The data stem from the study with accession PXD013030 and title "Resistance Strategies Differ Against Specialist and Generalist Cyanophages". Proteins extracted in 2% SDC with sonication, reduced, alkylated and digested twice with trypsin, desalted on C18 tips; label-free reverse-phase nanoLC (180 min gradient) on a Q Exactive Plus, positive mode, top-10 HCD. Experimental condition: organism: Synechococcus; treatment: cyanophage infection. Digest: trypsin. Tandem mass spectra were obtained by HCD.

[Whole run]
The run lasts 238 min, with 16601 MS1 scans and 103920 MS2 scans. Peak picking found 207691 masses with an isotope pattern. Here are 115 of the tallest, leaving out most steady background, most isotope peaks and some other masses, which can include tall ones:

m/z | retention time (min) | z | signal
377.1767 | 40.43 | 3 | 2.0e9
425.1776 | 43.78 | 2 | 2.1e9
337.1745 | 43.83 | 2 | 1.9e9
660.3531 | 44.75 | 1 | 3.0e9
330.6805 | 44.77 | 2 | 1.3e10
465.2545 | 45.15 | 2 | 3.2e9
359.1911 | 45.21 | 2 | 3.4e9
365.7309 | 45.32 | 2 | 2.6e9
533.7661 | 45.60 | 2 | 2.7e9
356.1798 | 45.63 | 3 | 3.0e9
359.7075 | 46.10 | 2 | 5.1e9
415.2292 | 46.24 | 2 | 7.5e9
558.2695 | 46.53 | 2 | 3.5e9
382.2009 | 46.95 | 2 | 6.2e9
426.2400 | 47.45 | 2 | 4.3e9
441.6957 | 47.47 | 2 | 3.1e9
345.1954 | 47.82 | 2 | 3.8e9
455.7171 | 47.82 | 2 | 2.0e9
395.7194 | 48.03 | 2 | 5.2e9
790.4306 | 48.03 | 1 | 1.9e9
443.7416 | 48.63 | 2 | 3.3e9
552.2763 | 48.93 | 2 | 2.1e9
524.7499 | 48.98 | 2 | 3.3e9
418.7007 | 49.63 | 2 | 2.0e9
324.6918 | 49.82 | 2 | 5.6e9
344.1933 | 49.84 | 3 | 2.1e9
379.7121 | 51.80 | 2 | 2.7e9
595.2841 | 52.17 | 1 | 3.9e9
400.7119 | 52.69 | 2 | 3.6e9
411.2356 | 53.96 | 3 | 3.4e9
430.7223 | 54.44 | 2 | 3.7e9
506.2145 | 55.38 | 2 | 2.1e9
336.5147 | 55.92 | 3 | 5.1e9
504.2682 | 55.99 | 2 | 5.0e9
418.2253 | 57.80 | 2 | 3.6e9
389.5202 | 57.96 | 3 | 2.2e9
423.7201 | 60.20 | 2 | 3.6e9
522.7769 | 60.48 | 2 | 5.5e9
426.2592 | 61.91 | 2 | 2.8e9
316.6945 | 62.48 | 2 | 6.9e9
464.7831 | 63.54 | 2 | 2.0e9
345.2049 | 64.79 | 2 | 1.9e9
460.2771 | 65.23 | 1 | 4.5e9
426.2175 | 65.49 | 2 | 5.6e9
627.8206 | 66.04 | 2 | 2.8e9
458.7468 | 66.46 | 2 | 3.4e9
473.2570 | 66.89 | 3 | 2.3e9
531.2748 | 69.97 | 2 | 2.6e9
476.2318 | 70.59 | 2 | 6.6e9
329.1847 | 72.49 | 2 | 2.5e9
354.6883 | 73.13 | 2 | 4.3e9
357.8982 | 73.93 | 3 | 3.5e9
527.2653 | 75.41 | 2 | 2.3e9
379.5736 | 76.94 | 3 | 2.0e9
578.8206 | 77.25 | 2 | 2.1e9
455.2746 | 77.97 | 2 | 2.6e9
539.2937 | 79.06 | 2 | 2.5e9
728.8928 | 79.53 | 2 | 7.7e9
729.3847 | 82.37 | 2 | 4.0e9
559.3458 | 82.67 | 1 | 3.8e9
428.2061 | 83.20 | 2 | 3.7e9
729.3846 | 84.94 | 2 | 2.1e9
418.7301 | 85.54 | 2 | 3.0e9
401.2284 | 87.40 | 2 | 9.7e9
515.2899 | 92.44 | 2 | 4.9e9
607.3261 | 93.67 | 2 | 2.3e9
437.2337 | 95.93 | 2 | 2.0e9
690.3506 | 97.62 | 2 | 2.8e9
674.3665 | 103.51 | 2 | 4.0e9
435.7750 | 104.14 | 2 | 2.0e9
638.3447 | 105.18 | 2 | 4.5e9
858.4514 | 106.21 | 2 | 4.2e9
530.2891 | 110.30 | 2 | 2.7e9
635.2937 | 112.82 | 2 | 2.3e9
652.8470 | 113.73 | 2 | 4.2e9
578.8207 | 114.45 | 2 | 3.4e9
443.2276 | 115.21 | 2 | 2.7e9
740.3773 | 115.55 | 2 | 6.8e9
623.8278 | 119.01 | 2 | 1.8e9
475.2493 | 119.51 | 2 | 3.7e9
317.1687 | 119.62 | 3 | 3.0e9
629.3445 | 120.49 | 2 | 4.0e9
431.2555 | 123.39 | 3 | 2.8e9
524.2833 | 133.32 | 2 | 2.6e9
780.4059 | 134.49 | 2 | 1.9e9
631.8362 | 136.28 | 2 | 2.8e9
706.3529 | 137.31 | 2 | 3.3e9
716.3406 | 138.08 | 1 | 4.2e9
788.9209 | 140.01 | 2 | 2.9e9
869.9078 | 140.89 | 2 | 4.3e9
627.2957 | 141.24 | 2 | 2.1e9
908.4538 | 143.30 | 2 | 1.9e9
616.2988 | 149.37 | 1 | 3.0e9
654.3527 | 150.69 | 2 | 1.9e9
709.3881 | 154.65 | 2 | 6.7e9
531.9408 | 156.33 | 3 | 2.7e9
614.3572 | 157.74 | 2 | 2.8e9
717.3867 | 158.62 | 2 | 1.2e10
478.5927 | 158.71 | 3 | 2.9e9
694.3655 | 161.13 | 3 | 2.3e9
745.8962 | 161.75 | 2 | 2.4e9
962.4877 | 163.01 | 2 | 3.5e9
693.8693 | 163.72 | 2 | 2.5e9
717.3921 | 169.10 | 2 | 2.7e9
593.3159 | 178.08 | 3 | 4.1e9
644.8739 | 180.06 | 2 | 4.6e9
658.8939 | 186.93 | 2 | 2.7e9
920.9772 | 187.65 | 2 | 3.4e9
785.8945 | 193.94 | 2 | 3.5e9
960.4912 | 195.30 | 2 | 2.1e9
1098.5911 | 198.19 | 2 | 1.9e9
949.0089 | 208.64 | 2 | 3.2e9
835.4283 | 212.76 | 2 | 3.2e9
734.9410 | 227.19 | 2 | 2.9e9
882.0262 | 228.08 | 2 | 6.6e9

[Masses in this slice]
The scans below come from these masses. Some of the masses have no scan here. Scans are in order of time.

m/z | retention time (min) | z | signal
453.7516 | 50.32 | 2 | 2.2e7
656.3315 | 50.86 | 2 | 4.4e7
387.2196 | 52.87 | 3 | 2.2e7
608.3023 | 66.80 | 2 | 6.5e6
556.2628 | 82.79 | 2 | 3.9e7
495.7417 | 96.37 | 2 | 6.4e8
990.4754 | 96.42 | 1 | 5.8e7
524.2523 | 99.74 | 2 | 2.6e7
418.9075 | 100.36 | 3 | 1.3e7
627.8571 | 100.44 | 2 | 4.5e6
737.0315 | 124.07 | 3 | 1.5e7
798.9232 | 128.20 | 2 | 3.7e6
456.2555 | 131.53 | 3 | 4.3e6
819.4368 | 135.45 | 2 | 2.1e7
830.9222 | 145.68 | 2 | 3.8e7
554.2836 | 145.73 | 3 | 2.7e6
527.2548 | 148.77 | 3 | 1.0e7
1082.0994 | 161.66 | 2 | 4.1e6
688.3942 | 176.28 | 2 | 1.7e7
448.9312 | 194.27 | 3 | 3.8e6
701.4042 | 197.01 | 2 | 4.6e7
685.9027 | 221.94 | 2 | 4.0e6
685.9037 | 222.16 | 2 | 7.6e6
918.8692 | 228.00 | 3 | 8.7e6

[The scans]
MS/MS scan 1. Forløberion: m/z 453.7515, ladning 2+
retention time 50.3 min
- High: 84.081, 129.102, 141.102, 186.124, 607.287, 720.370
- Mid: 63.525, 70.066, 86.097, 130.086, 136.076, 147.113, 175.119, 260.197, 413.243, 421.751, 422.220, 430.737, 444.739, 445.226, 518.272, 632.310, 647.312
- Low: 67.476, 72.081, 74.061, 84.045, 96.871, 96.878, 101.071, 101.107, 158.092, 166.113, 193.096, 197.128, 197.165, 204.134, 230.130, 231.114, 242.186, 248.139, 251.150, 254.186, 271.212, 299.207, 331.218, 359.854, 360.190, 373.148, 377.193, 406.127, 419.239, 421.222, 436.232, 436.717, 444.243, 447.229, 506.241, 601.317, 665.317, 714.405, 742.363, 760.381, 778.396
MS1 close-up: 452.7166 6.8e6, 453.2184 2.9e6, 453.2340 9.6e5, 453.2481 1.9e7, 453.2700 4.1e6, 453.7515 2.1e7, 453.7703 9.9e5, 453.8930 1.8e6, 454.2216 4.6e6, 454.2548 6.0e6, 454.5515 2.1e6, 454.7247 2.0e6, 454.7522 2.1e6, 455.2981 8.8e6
Fragment matches: 147.113 -> y1, 260.197 -> y2, 665.317 -> y5, 778.396 -> y6, 242.186 -> b2, 518.272 -> b4, 647.312 -> b5, 760.381 -> b6, 129.102 -> y1-H2O, 130.086 -> y1-NH3, 601.317 -> y5-CH4SO, 714.405 -> y6-CH4SO, 101.107 -> a1, 421.751 -> p-CH4SO 2+, 444.739 -> p-H2O 2+, 84.045 -> imm(E-H2O), 84.081 -> imm(K-NH3), 86.097 -> imm(L/I)
Possible identities:
#1 KIM(ox)EEIK | 0.99

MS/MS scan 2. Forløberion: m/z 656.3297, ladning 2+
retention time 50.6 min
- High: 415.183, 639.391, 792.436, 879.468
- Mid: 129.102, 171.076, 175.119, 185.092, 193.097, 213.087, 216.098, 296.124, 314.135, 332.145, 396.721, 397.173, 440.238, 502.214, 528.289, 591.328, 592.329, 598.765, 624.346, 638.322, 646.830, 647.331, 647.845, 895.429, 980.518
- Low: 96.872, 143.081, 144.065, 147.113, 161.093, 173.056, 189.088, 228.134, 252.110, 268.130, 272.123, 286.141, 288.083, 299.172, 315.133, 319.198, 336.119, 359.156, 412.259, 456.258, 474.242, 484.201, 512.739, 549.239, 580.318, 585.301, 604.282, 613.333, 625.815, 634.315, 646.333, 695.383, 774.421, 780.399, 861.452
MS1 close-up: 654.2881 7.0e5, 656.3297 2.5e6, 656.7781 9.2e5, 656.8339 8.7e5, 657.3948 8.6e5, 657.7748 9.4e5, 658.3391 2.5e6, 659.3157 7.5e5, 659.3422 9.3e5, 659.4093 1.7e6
Fragment matches: 147.113 -> y1, 319.198 -> y3, 456.258 -> y4, 624.346 -> y6, 695.383 -> y7, 792.436 -> y8, 396.721 -> y8 2+, 879.468 -> y9, 440.238 -> y9 2+, 980.518 -> y10, 144.065 -> b1, 332.145 -> b3, 129.102 -> y1-H2O, 774.421 -> y8-H2O, 861.452 -> y9-H2O, 213.087 -> b2-H2O, 314.135 -> b3-H2O, 415.183 -> b4-H2O, 502.214 -> b5-H2O, 647.331 -> p-H2O 2+, 161.093 -> int(ST-CO), 171.076 -> int(ST-H2O), 185.092 -> int(SP), 189.088 -> int(ST), 268.130 -> int(TSP-H2O), 286.141 -> int(TSP)
Possible identities:
#1 (ac)-TSTTSPAPAHTAK | 0.99

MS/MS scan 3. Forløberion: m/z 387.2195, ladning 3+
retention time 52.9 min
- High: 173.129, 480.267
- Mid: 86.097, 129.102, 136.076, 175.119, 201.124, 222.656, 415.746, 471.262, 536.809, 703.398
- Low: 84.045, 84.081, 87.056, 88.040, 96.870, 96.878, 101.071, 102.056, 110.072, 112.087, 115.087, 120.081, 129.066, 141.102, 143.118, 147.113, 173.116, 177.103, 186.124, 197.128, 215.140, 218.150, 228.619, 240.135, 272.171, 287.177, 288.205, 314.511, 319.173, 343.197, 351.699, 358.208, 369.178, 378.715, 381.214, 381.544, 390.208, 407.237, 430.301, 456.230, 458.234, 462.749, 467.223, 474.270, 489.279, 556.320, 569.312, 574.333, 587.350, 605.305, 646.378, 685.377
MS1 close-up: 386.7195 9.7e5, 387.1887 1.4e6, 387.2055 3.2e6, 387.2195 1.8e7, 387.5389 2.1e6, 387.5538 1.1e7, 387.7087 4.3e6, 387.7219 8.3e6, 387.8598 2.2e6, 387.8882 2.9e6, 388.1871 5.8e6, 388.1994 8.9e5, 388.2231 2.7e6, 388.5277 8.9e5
Fragment matches: 175.119 -> y1, 222.656 -> y3 2+, 287.177 -> y4 2+, 351.699 -> y5 2+, 415.746 -> y6 2+, 480.267 -> y7 2+, 536.809 -> y8 2+, 358.208 -> y8 3+, 201.124 -> b2, 556.320 -> y4-NH3, 407.237 -> y6-NH3 2+, 471.262 -> y7-H2O 2+, 173.129 -> a2, 381.214 -> p-H2O 3+, 381.544 -> p-NH3 3+, 84.045 -> imm(E-H2O), 84.081 -> imm(K-NH3), 86.097 -> imm(L/I), 102.056 -> imm(E), 112.087 -> imm(R-NH3)
Possible identities:
#1 SLEKEELRR | 0.99

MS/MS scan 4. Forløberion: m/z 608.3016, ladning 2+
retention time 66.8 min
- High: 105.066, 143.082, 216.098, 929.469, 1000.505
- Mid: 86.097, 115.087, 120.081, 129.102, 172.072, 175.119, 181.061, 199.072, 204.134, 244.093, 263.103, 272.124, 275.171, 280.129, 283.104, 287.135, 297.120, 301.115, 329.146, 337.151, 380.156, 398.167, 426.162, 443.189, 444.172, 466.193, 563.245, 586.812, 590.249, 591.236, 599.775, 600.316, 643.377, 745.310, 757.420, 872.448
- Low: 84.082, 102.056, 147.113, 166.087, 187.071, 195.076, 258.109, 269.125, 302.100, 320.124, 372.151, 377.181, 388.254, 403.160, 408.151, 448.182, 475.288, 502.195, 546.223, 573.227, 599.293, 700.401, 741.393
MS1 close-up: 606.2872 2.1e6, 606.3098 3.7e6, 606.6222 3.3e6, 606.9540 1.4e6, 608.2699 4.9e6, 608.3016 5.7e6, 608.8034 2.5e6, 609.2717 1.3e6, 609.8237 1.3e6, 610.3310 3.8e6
Fragment matches: 147.113 -> y1, 204.134 -> y2, 275.171 -> y3, 388.254 -> y4, 475.288 -> y5, 643.377 -> y7, 700.401 -> y8, 757.420 -> y9, 872.448 -> y10, 929.469 -> y11, 1000.505 -> y12, 216.098 -> b2, 287.135 -> b3, 573.227 -> b7, 129.102 -> y1-H2O, 199.072 -> b2-NH3, 269.125 -> b3-H2O, 599.293 -> p-H2O 2+, 244.093 -> int(AGD), 301.115 -> int(AGDG), 372.151 -> int(QAGD), 84.082 -> imm(K-NH3), 86.097 -> imm(L/I)
Possible identities:
#1 SQAGDGGPASLAGK | 0.99

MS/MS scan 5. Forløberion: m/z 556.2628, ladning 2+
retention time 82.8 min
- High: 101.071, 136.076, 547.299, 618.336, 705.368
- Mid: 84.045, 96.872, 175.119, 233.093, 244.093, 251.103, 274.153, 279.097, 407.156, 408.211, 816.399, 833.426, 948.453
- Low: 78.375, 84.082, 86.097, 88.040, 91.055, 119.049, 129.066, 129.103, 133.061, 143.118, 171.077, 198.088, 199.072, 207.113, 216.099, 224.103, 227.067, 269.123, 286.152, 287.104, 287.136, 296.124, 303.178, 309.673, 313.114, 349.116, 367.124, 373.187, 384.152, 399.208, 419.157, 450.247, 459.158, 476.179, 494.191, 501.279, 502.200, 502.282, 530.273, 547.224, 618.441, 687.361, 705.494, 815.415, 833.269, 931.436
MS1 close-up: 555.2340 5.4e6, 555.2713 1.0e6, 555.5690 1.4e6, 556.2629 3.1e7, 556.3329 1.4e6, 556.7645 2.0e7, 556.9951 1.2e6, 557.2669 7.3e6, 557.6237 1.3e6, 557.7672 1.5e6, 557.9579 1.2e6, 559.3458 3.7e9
Fragment matches: 175.119 -> y1, 303.178 -> y2, 450.247 -> y3, 547.299 -> y4, 274.153 -> y4 2+, 618.336 -> y5, 309.673 -> y5 2+, 705.368 -> y6, 833.426 -> y7, 948.453 -> y8, 279.097 -> b2, 407.156 -> b3, 494.191 -> b4, 286.152 -> y2-NH3, 530.273 -> y4-NH3, 687.361 -> y6-H2O, 815.415 -> y7-H2O, 816.399 -> y7-NH3, 408.211 -> y7-H2O 2+, 476.179 -> b4-H2O, 251.103 -> a2, 198.088 -> int(QS-H2O), 216.099 -> int(QS), 244.093 -> int(DQ), 269.123 -> int(QSA-H2O), 287.136 -> int(QSA), 373.187 -> int(PFQ), 84.045 -> imm(Q-NH3), 88.040 -> imm(D), 101.071 -> imm(Q), 136.076 -> imm(Y)
Possible identities:
#1 YDQSAPFQR | 0.99

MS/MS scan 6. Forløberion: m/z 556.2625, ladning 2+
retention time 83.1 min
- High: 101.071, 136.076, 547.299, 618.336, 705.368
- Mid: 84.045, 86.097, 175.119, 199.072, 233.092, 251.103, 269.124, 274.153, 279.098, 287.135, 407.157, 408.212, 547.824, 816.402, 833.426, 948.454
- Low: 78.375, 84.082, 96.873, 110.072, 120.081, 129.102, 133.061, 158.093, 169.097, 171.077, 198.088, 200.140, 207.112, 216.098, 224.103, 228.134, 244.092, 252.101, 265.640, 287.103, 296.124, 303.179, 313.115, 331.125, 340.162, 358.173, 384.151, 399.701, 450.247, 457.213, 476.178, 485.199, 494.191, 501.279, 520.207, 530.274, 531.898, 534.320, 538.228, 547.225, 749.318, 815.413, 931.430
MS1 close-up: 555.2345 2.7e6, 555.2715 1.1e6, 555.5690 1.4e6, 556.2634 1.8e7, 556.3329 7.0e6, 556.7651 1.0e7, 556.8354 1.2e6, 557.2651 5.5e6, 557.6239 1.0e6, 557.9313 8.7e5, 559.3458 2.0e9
The same precursor as scan 5 and at about the same time. Recurring here: scan 5's y2, y3, y4, y4 2+, y5, y6, y7 and y8.
Fragment matches: 175.119 -> y1, 303.179 -> y2, 450.247 -> y3, 547.299 -> y4, 274.153 -> y4 2+, 618.336 -> y5, 705.368 -> y6, 833.426 -> y7, 948.454 -> y8, 279.098 -> b2, 407.157 -> b3, 494.191 -> b4, 158.093 -> y1-NH3, 530.274 -> y4-NH3, 265.640 -> y4-NH3 2+, 815.413 -> y7-H2O, 816.402 -> y7-NH3, 408.212 -> y7-H2O 2+, 931.430 -> y8-NH3, 476.178 -> b4-H2O, 251.103 -> a2, 169.097 -> int(AP), 198.088 -> int(QS-H2O), 216.098 -> int(QS), 244.092 -> int(DQ), 269.124 -> int(QSA-H2O), 287.135 -> int(QSA), 313.115 -> int(DQS-H2O), 331.125 -> int(DQS), 84.045 -> imm(Q-NH3), 101.071 -> imm(Q), 120.081 -> imm(F), 136.076 -> imm(Y)
Possible identities:
#1 YDQSAPFQR | 0.99

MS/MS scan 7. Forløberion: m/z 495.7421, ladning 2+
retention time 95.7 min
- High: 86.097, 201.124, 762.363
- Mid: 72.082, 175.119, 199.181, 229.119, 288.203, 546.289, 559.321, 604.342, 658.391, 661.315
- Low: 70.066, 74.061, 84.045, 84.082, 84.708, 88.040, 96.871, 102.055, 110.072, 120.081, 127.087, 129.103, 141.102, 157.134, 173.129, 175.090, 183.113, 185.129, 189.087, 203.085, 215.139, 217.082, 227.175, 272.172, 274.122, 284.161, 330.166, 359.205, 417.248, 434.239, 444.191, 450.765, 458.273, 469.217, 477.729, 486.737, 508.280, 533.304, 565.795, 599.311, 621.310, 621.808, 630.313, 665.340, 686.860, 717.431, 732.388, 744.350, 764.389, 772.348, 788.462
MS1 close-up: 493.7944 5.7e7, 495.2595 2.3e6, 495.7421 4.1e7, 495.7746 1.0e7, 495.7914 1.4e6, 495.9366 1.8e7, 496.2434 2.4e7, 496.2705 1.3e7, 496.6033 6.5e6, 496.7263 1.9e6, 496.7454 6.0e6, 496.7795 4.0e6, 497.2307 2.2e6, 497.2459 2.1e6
Fragment matches: 175.119 -> y1, 288.203 -> y2, 417.248 -> y3, 546.289 -> y4, 661.315 -> y5, 762.363 -> y6, 229.119 -> b2, 330.166 -> b3, 744.350 -> y6-H2O, 88.040 -> a1, 201.124 -> a2, 486.737 -> p-H2O 2+, 189.087 -> int(TD-CO), 215.139 -> int(LT), 217.082 -> int(TD), 74.061 -> imm(T), 84.045 -> imm(E-H2O), 86.097 -> imm(L/I), 102.055 -> imm(E)
Possible identities:
#1 DLTDEELR | 0.99

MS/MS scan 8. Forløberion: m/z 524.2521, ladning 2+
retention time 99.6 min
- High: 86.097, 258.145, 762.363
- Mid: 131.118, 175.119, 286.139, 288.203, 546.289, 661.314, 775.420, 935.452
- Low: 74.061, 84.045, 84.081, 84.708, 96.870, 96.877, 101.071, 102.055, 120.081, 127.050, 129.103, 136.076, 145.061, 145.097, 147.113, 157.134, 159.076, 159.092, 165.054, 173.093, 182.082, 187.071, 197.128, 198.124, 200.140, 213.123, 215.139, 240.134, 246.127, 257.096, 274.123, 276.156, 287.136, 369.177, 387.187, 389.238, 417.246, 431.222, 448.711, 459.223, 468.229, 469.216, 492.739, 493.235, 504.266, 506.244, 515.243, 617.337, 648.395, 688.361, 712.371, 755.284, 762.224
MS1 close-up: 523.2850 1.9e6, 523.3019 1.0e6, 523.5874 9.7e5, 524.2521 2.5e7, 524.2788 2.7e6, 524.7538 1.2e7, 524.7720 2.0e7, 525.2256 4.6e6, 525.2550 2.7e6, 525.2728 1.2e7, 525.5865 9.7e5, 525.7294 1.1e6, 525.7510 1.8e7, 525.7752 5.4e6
Against scan 7, the neutral mass is about 57.02 Da heavier. Recurring here: scan 7's y1, y2, y3, y4, y5 and y6. Shifted by that mass: scan 7's b2 to 286.139, b3 to 387.187.
Fragment matches: 175.119 -> y1, 288.203 -> y2, 417.246 -> y3, 546.289 -> y4, 661.314 -> y5, 762.363 -> y6, 286.139 -> b2, 387.187 -> b3, 369.177 -> b3-H2O, 145.061 -> a1, 258.145 -> a2, 515.243 -> p-H2O 2+, 197.128 -> int(LT-H2O), 215.139 -> int(LT), 74.061 -> imm(T), 84.045 -> imm(E-H2O), 86.097 -> imm(L/I), 102.055 -> imm(E)
Possible identities:
#1 (cam)-DLTDEELR | 0.55
#2 D(cam)LTDEELR | 0.10
#3 another sequence or form | 0.35
Too few site-determining ions to place the modification firmly.

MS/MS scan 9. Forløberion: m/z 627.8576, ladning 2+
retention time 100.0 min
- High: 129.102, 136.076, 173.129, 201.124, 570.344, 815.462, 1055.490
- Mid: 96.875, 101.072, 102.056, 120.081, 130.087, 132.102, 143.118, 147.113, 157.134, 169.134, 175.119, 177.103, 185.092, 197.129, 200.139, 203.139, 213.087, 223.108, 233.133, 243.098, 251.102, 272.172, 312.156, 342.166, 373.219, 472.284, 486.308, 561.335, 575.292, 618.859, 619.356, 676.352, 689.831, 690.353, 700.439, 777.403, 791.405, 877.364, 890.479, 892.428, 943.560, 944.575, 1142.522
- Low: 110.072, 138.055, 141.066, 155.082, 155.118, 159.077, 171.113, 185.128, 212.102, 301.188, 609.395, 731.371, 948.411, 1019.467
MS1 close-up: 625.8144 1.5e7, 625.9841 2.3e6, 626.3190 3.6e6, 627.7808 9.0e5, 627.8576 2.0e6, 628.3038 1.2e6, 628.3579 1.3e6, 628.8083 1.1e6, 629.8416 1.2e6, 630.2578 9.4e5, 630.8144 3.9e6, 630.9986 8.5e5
Fragment matches: 175.119 -> y1, 272.172 -> y2, 373.219 -> y3, 486.308 -> y4, 700.439 -> y6, 815.462 -> y7, 943.560 -> y8, 472.284 -> y8 2+, 570.344 -> y10 2+, 213.087 -> b2, 312.156 -> b3, 561.335 -> y10-H2O 2+, 185.092 -> a2
Possible identities:
#1 DPVKDTILTPR | 0.99
Likely also present: LSYDTDATIEK, charge 2, m/z 628.31; its peaks: 147.113 -> y1, 201.124 -> b2, 676.352 -> y6, 777.403 -> y7, 892.428 -> y8, 1055.490 -> y9, 1142.522 -> y10

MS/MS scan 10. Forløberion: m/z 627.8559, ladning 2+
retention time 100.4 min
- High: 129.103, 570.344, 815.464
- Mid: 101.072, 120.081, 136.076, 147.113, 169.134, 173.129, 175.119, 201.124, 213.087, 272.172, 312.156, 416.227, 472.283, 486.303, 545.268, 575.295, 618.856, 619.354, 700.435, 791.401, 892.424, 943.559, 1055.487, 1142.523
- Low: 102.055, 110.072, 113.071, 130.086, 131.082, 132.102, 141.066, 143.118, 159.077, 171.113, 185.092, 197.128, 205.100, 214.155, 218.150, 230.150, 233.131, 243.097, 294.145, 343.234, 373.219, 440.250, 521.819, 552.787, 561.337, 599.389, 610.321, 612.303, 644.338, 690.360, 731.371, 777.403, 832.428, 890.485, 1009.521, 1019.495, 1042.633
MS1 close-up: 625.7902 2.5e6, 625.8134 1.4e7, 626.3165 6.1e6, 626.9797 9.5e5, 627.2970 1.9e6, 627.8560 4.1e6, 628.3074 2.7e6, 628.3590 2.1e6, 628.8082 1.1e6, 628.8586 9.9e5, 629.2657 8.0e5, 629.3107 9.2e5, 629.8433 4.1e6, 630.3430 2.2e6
The same precursor as scan 9 and at about the same time. Recurring here: that scan's y2, y3, y4, y6, y7, y8, y8 2+ and y10 2+.
Fragment matches: 175.119 -> y1, 272.172 -> y2, 373.219 -> y3, 486.303 -> y4, 599.389 -> y5, 700.435 -> y6, 815.464 -> y7, 943.559 -> y8, 472.283 -> y8 2+, 1042.633 -> y9, 521.819 -> y9 2+, 570.344 -> y10 2+, 213.087 -> b2, 312.156 -> b3, 440.250 -> b4, 561.337 -> y10-H2O 2+, 294.145 -> b3-H2O, 185.092 -> a2, 618.856 -> p-H2O 2+, 169.134 -> int(PV-CO), 197.128 -> int(PV), 619.354 -> p-H2O 2+ isotope
Possible identities:
#1 DPVKDTILTPR | 0.99

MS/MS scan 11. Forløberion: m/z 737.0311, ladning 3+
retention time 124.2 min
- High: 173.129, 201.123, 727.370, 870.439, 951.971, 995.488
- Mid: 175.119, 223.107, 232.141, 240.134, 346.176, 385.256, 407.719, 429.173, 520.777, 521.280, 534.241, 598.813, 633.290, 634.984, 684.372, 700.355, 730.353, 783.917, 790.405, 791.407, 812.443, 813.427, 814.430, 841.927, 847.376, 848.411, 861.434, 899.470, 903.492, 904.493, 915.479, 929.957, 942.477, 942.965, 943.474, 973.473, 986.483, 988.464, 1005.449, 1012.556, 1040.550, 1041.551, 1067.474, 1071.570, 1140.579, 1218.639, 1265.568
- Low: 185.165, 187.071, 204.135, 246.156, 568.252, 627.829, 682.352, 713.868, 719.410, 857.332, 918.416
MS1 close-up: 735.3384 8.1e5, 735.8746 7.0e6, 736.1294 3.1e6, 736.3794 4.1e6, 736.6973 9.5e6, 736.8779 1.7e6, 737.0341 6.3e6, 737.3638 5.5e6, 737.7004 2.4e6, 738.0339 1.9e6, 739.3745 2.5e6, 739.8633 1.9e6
Fragment matches: 175.119 -> y1, 232.141 -> y2, 857.332 -> y7, 429.173 -> y7 2+, 1067.474 -> y9, 534.241 -> y9 2+, 1265.568 -> y11, 633.290 -> y11 2+, 700.355 -> b6, 813.427 -> b7, 942.477 -> b8, 1140.579 -> b10, 988.464 -> b17 2+, 730.353 -> p-H2O 3+, 814.430 -> b7 isotope, 943.474 -> b8 isotope
Possible identities:
#1 RFNPANLEPTPLHEDEDGR at M+2 | 0.70
#2 another sequence or form | 0.30

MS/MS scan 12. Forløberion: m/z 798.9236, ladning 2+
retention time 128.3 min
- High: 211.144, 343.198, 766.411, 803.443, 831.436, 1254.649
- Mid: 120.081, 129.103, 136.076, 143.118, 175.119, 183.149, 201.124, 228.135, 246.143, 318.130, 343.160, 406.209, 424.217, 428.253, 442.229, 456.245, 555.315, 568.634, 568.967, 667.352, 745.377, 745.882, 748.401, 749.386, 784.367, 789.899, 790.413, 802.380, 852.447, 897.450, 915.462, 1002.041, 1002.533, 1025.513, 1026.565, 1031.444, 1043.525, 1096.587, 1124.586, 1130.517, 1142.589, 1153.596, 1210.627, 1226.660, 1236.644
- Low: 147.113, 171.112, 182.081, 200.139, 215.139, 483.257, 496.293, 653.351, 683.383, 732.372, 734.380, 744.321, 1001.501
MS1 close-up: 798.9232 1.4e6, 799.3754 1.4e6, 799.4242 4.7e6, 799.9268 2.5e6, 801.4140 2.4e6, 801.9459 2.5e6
Fragment matches: 246.143 -> y2, 343.198 -> y3, 766.411 -> y8, 732.372 -> b6, 831.436 -> b7, 1096.587 -> b10, 1153.596 -> b11, 1254.649 -> b12, 228.135 -> y2-H2O, 483.257 -> y5-H2O, 748.401 -> y8-H2O, 749.386 -> y8-NH3, 1236.644 -> b12-H2O, 667.352 -> b13-H2O 2+, 803.443 -> a7, 1226.660 -> a12, 790.413 -> p-NH3 2+, 424.217 -> int(PPAGT), 136.076 -> imm(Y)
Possible identities:
#1 RLP(ox)EGYVPPAGTPLN | 0.30
#2 another sequence or form | 0.70

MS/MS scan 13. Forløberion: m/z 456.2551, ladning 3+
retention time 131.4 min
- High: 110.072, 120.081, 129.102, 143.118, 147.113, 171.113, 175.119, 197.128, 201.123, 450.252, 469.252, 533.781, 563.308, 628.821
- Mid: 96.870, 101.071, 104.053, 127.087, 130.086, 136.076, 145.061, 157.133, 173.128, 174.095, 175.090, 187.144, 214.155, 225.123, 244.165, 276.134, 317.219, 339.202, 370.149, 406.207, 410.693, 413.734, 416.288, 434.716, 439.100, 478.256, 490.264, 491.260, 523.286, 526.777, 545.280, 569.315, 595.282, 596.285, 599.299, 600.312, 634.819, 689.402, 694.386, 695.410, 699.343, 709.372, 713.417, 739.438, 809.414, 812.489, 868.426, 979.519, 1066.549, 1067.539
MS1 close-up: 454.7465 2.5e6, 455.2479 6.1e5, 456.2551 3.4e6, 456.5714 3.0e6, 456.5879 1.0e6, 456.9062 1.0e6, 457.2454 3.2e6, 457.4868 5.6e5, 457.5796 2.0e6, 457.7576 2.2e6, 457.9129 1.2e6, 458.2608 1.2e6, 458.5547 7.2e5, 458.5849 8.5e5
Fragment matches: 147.113 -> y1, 317.219 -> y3, 416.288 -> y4, 689.402 -> y6, 413.734 -> y7 2+, 478.256 -> y8 2+, 563.308 -> y10 2+, 129.102 -> y1-H2O, 130.086 -> y1-NH3, 469.252 -> y8-H2O 2+, 225.123 -> b2-NH3, 523.286 -> b5-H2O, 410.693 -> b7-H2O 2+, 545.280 -> b10-H2O 2+, 101.071 -> a1, 214.155 -> a2, 450.252 -> p-H2O 3+, 110.072 -> imm(H)
Possible identities:
#1 QLGIEHC(cam)LVGIK | 0.99

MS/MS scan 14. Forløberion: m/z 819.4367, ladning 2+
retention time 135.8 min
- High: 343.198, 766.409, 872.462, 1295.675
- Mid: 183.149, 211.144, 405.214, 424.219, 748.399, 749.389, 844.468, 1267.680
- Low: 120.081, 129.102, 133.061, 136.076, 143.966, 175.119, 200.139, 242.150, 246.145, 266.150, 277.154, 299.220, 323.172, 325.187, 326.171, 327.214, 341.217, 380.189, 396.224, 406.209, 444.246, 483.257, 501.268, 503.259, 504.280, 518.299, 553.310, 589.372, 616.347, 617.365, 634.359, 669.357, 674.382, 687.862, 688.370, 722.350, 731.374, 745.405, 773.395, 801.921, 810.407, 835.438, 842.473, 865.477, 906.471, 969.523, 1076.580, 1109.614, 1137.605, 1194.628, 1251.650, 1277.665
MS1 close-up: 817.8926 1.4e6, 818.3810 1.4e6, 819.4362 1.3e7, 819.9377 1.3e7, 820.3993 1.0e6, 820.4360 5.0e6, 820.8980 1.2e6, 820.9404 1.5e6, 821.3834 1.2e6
Fragment matches: 133.061 -> y1, 246.145 -> y2, 343.198 -> y3, 444.246 -> y4, 501.268 -> y5, 669.357 -> y7, 766.409 -> y8, 865.477 -> y9, 327.214 -> b2, 553.310 -> b4, 773.395 -> b6, 872.462 -> b7, 969.523 -> b8, 1137.605 -> b10, 1194.628 -> b11, 1295.675 -> b12, 325.187 -> y3-H2O, 326.171 -> y3-NH3, 483.257 -> y5-H2O, 748.399 -> y8-H2O, 749.389 -> y8-NH3, 1277.665 -> b12-H2O, 687.862 -> b13-H2O 2+, 299.220 -> a2, 745.405 -> a6, 844.468 -> a7, 1109.614 -> a10, 1267.680 -> a12, 183.149 -> int(LP-CO), 211.144 -> int(LP), 266.150 -> int(PPA), 323.172 -> int(PPAG), 424.219 -> int(PPAGT), 136.076 -> imm(Y)
Possible identities:
#1 (cam)-RLPEGYVPPAGTPLN | 0.70
#2 another sequence or form | 0.30

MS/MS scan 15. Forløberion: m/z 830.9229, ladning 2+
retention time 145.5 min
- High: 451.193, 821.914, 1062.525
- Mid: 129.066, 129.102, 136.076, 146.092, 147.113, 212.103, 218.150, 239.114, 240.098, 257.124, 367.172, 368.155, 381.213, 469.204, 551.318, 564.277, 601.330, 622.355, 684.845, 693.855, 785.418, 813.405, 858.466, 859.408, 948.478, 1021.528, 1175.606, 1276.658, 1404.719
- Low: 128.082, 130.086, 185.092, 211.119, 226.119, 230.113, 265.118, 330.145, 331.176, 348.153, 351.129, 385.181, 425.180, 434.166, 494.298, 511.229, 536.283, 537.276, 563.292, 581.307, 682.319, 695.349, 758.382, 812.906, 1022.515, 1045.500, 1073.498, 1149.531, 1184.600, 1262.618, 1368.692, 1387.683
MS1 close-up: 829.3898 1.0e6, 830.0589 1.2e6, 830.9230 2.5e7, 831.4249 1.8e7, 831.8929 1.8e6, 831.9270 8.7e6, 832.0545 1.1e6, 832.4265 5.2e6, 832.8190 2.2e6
Fragment matches: 147.113 -> y1, 218.150 -> y2, 381.213 -> y3, 494.298 -> y4, 551.318 -> y5, 622.355 -> y6, 785.418 -> y7, 948.478 -> y8, 1062.525 -> y9, 1175.606 -> y10, 1276.658 -> y11, 1404.719 -> y12, 257.124 -> b2, 385.181 -> b3, 129.102 -> y1-H2O, 130.086 -> y1-NH3, 1045.500 -> y9-NH3, 1387.683 -> y12-NH3, 693.855 -> y12-H2O 2+, 758.382 -> y13-NH3 2+, 239.114 -> b2-H2O, 240.098 -> b2-NH3, 367.172 -> b3-H2O, 368.155 -> b3-NH3, 469.204 -> b4-NH3, 581.307 -> b5-H2O, 695.349 -> b6-H2O, 1149.531 -> b10-H2O, 1262.618 -> b11-H2O, 821.914 -> p-H2O 2+, 129.066 -> int(AG), 212.103 -> int(QT-H2O), 230.113 -> int(QT), 136.076 -> imm(Y)
Possible identities:
#1 QQQTINYYAGLYAK | 0.99

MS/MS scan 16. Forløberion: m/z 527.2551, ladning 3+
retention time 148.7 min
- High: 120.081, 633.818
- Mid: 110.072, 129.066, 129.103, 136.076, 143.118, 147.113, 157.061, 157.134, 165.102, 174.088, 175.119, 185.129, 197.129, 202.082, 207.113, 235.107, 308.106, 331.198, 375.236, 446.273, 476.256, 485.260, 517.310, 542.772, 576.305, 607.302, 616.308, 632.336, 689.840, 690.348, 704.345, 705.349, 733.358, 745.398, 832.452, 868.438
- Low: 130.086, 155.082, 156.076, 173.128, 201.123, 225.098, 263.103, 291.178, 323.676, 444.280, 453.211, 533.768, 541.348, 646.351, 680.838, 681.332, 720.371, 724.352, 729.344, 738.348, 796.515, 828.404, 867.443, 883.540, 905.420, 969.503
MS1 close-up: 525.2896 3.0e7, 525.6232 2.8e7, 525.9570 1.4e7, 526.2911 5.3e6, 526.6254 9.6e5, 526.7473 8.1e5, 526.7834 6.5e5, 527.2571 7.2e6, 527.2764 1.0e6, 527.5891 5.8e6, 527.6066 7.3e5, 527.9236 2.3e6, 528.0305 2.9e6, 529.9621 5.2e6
Fragment matches: 175.119 -> y1, 375.236 -> y3, 446.273 -> y4, 517.310 -> y5, 632.336 -> y6, 832.452 -> y8, 969.503 -> y9, 485.260 -> y9 2+, 542.772 -> y10 2+, 616.308 -> y11 2+, 689.840 -> y12 2+, 733.358 -> y13 2+, 202.082 -> b2, 476.256 -> y9-H2O 2+, 533.768 -> y10-H2O 2+, 607.302 -> y11-H2O 2+, 680.838 -> y12-H2O 2+, 681.332 -> y12-NH3 2+, 724.352 -> y13-H2O 2+, 174.088 -> a2, 173.128 -> int(SL-CO), 201.123 -> int(SL), 207.113 -> int(SF-CO), 225.098 -> int(HS), 235.107 -> int(SF), 263.103 -> int(FD), 453.211 -> int(DHSL), 110.072 -> imm(H), 120.081 -> imm(F), 690.348 -> y12 2+ isotope
Possible identities:
#1 NSFFDHSLDAASIR | 0.99

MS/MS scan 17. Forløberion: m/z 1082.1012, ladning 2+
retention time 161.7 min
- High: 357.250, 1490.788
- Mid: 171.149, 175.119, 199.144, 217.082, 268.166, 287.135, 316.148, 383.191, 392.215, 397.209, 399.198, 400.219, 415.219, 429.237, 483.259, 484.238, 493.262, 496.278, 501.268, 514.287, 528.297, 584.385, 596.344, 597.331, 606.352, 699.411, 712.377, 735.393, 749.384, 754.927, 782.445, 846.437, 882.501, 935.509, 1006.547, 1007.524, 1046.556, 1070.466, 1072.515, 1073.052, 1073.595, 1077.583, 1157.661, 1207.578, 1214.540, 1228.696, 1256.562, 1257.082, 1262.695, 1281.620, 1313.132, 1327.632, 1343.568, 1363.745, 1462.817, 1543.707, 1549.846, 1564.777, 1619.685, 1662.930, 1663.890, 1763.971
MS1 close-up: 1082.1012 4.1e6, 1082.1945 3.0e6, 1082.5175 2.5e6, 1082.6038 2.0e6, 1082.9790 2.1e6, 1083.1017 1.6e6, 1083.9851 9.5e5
Fragment matches: 392.215 -> y4, 493.262 -> y5, 606.352 -> y6, 735.393 -> y7, 935.509 -> y9, 1006.547 -> y10, 1077.583 -> y11, 1262.695 -> y12, 1363.745 -> y13, 1462.817 -> y14, 1549.846 -> y15, 1662.930 -> y16, 1763.971 -> y17, 882.501 -> y17 2+, 287.135 -> b3, 400.219 -> b4, 501.268 -> b5, 1157.661 -> b11, 1228.696 -> b12, 383.191 -> b4-NH3, 483.259 -> b5-H2O, 484.238 -> b5-NH3, 596.344 -> b6-H2O, 597.331 -> b6-NH3, 782.445 -> b8-H2O, 1073.595 -> p-NH3 2+
Possible identities:
#1 TANITLSVTK(cam)AASLEITSTGK | 0.90

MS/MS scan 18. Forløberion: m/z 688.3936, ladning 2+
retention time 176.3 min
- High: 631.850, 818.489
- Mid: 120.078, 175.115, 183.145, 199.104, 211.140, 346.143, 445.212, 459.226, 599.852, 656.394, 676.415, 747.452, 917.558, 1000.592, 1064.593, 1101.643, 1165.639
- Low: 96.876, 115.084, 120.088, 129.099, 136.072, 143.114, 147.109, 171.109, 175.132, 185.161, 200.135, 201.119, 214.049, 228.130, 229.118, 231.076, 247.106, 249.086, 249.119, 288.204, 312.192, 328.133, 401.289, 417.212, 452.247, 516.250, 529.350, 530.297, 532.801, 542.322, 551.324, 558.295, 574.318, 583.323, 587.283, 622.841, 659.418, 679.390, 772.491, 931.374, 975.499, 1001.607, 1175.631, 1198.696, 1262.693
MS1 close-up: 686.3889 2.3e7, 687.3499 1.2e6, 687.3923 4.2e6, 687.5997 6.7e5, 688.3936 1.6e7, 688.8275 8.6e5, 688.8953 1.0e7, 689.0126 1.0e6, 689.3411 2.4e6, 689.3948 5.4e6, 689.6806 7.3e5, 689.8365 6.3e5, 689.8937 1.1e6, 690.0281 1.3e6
Fragment matches: 288.204 -> y2, 401.289 -> y3, 529.350 -> y4, 676.415 -> y5, 747.452 -> y6, 818.489 -> y7, 917.558 -> y8, 1064.593 -> y9, 532.801 -> y9 2+, 1165.639 -> y10, 583.323 -> y10 2+, 1262.693 -> y11, 631.850 -> y11 2+, 312.192 -> b3, 459.226 -> b4, 558.295 -> b5, 975.499 -> b9, 1000.592 -> y9-CH4SO, 1101.643 -> y10-CH4SO, 551.324 -> y10-CH4SO 2+, 574.318 -> y10-H2O 2+, 1198.696 -> y11-CH4SO, 599.852 -> y11-CH4SO 2+, 622.841 -> y11-H2O 2+, 656.394 -> p-CH4SO 2+, 679.390 -> p-H2O 2+, 328.133 -> int(PTM(ox)-H2O), 346.143 -> int(PTM(ox)), 445.212 -> int(PTM(ox)V), 516.250 -> int(PTM(ox)VA), 587.283 -> int(PTM(ox)VAA)
Possible identities:
#1 IPTM(ox)VAAFQLIR | 0.99

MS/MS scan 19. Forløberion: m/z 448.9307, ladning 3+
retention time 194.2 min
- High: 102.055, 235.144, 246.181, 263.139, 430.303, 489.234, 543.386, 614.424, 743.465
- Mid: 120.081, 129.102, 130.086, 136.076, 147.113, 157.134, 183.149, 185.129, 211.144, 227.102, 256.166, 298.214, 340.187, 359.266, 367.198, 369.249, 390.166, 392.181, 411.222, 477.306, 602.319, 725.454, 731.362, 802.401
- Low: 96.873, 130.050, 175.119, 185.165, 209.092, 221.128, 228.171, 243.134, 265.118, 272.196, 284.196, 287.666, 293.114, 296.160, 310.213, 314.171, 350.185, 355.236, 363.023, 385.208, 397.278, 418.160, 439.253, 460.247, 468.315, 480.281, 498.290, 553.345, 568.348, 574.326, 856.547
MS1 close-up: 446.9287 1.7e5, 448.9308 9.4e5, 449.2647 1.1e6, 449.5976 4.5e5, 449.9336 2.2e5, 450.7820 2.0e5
Fragment matches: 147.113 -> y1, 246.181 -> y2, 359.266 -> y3, 430.303 -> y4, 543.386 -> y5, 272.196 -> y5 2+, 614.424 -> y6, 743.465 -> y7, 856.547 -> y8, 477.306 -> y9 2+, 263.139 -> b2, 392.181 -> b3, 489.234 -> b4, 602.319 -> b5, 731.362 -> b6, 802.401 -> b7, 129.102 -> y1-H2O, 130.086 -> y1-NH3, 228.171 -> y2-H2O, 725.454 -> y7-H2O, 235.144 -> a2, 574.326 -> a5, 157.134 -> int(AI-CO), 183.149 -> int(PL-CO), 185.129 -> int(AI), 209.092 -> int(EP-H2O), 211.144 -> int(PL), 227.102 -> int(EP), 243.134 -> int(LE), 256.166 -> int(AIA), 265.118 -> int(YE-CO), 284.196 -> int(ALV), 293.114 -> int(YE), 296.160 -> int(LEA-H2O), 298.214 -> int(IAL), 314.171 -> int(LEA), 340.187 -> int(EPL), 369.249 -> int(AIAL), 385.208 -> int(EAIA), 390.166 -> int(YEP), 397.278 -> int(IALV), 411.222 -> int(PLEA), 102.055 -> imm(E), 136.076 -> imm(Y)
Possible identities:
#1 VYEPLEAIALVK | 0.99

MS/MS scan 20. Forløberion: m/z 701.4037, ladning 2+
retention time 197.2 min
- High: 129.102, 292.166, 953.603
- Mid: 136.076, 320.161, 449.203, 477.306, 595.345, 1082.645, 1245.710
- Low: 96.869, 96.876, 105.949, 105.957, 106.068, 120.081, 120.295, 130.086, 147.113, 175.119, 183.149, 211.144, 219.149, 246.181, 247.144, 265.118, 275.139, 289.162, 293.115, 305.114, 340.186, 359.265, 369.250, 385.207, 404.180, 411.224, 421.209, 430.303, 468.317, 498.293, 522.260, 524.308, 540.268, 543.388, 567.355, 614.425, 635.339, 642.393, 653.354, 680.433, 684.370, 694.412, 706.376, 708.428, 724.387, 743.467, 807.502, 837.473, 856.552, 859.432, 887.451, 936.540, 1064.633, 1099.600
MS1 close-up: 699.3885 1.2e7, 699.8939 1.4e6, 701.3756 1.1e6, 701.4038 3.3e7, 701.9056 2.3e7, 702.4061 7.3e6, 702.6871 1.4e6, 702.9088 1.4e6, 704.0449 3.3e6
Against scan 19, the neutral mass is about 57.02 Da heavier. The peaks in common include scan 19's y2, y3, y4, y5, y6, y7, y8 and y9 2+. Shifted by that mass: that scan's b2 to 320.161, b3 to 449.203.
Fragment matches: 147.113 -> y1, 246.181 -> y2, 359.265 -> y3, 430.303 -> y4, 543.388 -> y5, 614.425 -> y6, 743.467 -> y7, 856.552 -> y8, 953.603 -> y9, 477.306 -> y9 2+, 1082.645 -> y10, 1245.710 -> y11, 320.161 -> b2, 449.203 -> b3, 130.086 -> y1-NH3, 1064.633 -> y10-H2O, 129.102 -> a1, 292.166 -> a2, 421.209 -> a3, 183.149 -> int(PL-CO), 211.144 -> int(PL), 265.118 -> int(YE-CO), 293.115 -> int(YE), 340.186 -> int(EPL), 369.250 -> int(AIAL), 385.207 -> int(EAIA), 411.224 -> int(PLEA), 524.308 -> int(PLEAI), 595.345 -> int(PLEAIA), 136.076 -> imm(Y)
Possible identities:
#1 (cam)-VYEPLEAIALVK | 0.85
#2 another sequence or form | 0.15

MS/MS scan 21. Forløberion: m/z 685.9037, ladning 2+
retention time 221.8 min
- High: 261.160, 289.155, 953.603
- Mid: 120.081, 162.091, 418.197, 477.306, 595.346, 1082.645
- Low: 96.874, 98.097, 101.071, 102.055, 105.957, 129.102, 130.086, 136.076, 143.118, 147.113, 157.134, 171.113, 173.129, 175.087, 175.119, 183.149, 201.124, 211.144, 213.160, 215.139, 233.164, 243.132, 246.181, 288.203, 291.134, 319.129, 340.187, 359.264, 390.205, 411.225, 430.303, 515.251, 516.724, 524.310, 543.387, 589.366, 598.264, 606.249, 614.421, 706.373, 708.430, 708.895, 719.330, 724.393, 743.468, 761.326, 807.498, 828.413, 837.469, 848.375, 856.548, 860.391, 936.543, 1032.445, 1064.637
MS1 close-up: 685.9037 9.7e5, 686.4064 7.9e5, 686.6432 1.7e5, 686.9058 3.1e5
Against scan 19, this peptide measures about 26.02 Da heavier. Shared peaks include that scan's y2, y3, y4, y5, y6, y7, y8 and y9 2+. Shifted by that mass: scan 19's b2 to 289.155, b3 to 418.197, b4 to 515.251, b7 to 828.413.
Fragment matches: 147.113 -> y1, 246.181 -> y2, 359.264 -> y3, 430.303 -> y4, 543.387 -> y5, 614.421 -> y6, 743.468 -> y7, 856.548 -> y8, 953.603 -> y9, 477.306 -> y9 2+, 1082.645 -> y10, 289.155 -> b2, 418.197 -> b3, 515.251 -> b4, 828.413 -> b7, 129.102 -> y1-H2O, 130.086 -> y1-NH3, 1064.637 -> y10-H2O, 98.097 -> a1, 261.160 -> a2, 390.205 -> a3, 183.149 -> int(PL-CO), 211.144 -> int(PL), 213.160 -> int(LV), 215.139 -> int(LE-CO), 243.132 -> int(LE), 340.187 -> int(EPL), 411.225 -> int(PLEA), 524.310 -> int(PLEAI), 595.346 -> int(PLEAIA), 102.055 -> imm(E), 136.076 -> imm(Y)
Possible identities:
#1 (+26)-VYEPLEAIALVK | 0.80
#2 another sequence or form | 0.20

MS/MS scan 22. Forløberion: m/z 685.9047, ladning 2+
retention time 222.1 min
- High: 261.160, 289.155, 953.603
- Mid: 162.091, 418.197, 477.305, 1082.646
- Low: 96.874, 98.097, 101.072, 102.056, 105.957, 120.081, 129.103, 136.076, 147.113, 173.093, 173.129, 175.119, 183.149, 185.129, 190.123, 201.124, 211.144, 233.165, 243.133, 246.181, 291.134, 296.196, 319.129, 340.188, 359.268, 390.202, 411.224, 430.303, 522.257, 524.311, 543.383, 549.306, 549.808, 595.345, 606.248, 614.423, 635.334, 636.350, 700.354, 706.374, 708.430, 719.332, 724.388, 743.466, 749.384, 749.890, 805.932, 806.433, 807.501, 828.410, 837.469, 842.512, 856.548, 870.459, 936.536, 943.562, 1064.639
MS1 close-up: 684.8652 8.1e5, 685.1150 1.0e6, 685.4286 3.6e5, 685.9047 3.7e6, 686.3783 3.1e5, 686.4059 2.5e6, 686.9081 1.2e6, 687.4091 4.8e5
Against scan 19, this peptide measures about 26.02 Da heavier. Recurring here: scan 19's y2, y3, y4, y5, y6, y7, y8 and y9 2+. Moved by the same mass: scan 19's b3 to 418.197, b7 to 828.410.
Fragment matches: 147.113 -> y1, 246.181 -> y2, 359.268 -> y3, 430.303 -> y4, 543.383 -> y5, 614.423 -> y6, 743.466 -> y7, 856.548 -> y8, 953.603 -> y9, 477.305 -> y9 2+, 1082.646 -> y10, 289.155 -> b2, 418.197 -> b3, 828.410 -> b7, 129.103 -> y1-H2O, 1064.639 -> y10-H2O, 98.097 -> a1, 261.160 -> a2, 390.202 -> a3, 183.149 -> int(PL-CO), 185.129 -> int(AI), 211.144 -> int(PL), 243.133 -> int(LE), 340.188 -> int(EPL), 411.224 -> int(PLEA), 524.311 -> int(PLEAI), 595.345 -> int(PLEAIA), 102.056 -> imm(E), 136.076 -> imm(Y)
Possible identities:
#1 (+26)-VYEPLEAIALVK | 0.80
#2 another sequence or form | 0.20

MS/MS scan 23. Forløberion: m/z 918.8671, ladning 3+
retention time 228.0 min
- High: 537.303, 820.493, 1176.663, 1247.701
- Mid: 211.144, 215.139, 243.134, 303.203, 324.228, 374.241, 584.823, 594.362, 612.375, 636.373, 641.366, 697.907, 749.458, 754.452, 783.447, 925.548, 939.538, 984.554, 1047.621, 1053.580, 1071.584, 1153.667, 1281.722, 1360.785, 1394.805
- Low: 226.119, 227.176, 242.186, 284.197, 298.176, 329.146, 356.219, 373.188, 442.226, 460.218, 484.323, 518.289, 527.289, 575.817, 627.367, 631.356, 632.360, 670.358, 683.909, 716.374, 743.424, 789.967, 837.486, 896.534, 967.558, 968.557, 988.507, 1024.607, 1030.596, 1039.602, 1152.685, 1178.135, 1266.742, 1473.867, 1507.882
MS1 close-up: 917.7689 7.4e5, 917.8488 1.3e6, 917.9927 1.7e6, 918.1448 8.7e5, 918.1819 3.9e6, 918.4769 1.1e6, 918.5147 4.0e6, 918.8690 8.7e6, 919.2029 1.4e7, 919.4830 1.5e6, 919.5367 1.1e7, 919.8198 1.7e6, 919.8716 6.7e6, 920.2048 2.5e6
Fragment matches: 303.203 -> y3, 374.241 -> y4, 537.303 -> y5, 636.373 -> y6, 749.458 -> y7, 820.493 -> y8, 1047.621 -> y10, 1176.663 -> y11, 1247.701 -> y12, 1360.785 -> y13, 1473.867 -> y14, 243.134 -> b2, 356.219 -> b3, 612.375 -> b5, 837.486 -> b7, 984.554 -> b8, 1071.584 -> b9, 584.823 -> b10 2+, 1281.722 -> b11, 641.366 -> b11 2+, 1394.805 -> b12, 697.907 -> b12 2+, 1507.882 -> b13, 754.452 -> b13 2+, 789.967 -> b14 2+, 1030.596 -> y10-NH3, 594.362 -> b5-H2O, 298.176 -> b5-NH3 2+, 1053.580 -> b9-H2O, 527.289 -> b9-H2O 2+, 575.817 -> b10-H2O 2+, 632.360 -> b11-H2O 2+, 215.139 -> a2, 211.144 -> int(PL), 226.119 -> int(QP), 227.176 -> int(LL), 242.186 -> int(LK), 284.197 -> int(VAI), 324.228 -> int(PLI), 329.146 -> int(AEQ), 373.188 -> int(PQF), 460.218 -> int(PQFS), 670.358 -> int(PQFSPL)
Possible identities:
#1 ELLKQPQFSPLILAEQVAIVYAGVK | 0.99

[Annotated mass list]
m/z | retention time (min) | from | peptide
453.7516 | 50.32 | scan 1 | KIM(ox)EEIK
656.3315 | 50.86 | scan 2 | (ac)-TSTTSPAPAHTAK
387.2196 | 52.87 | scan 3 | SLEKEELRR
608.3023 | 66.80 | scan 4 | SQAGDGGPASLAGK
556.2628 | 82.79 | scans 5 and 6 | YDQSAPFQR
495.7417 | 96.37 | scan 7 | DLTDEELR
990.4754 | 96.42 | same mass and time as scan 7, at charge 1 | DLTDEELR
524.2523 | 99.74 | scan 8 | (cam)-DLTDEELR (uncertain)
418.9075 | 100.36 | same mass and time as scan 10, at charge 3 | DPVKDTILTPR
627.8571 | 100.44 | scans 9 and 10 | DPVKDTILTPR
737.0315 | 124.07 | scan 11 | RFNPANLEPTPLHEDEDGR at M+2 (uncertain)
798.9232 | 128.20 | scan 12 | RLP(ox)EGYVPPAGTPLN (only a guess)
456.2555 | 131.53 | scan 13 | QLGIEHC(cam)LVGIK
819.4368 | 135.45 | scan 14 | (cam)-RLPEGYVPPAGTPLN (uncertain)
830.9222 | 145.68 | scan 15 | QQQTINYYAGLYAK
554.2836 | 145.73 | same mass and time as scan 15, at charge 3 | QQQTINYYAGLYAK
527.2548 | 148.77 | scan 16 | NSFFDHSLDAASIR
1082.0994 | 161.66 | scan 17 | TANITLSVTK(cam)AASLEITSTGK
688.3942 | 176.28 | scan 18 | IPTM(ox)VAAFQLIR
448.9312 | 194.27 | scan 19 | VYEPLEAIALVK
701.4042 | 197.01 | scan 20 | (cam)-VYEPLEAIALVK
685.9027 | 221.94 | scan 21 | (+26)-VYEPLEAIALVK (uncertain)
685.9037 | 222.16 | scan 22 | (+26)-VYEPLEAIALVK (uncertain)
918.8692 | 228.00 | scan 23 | ELLKQPQFSPLILAEQVAIVYAGVK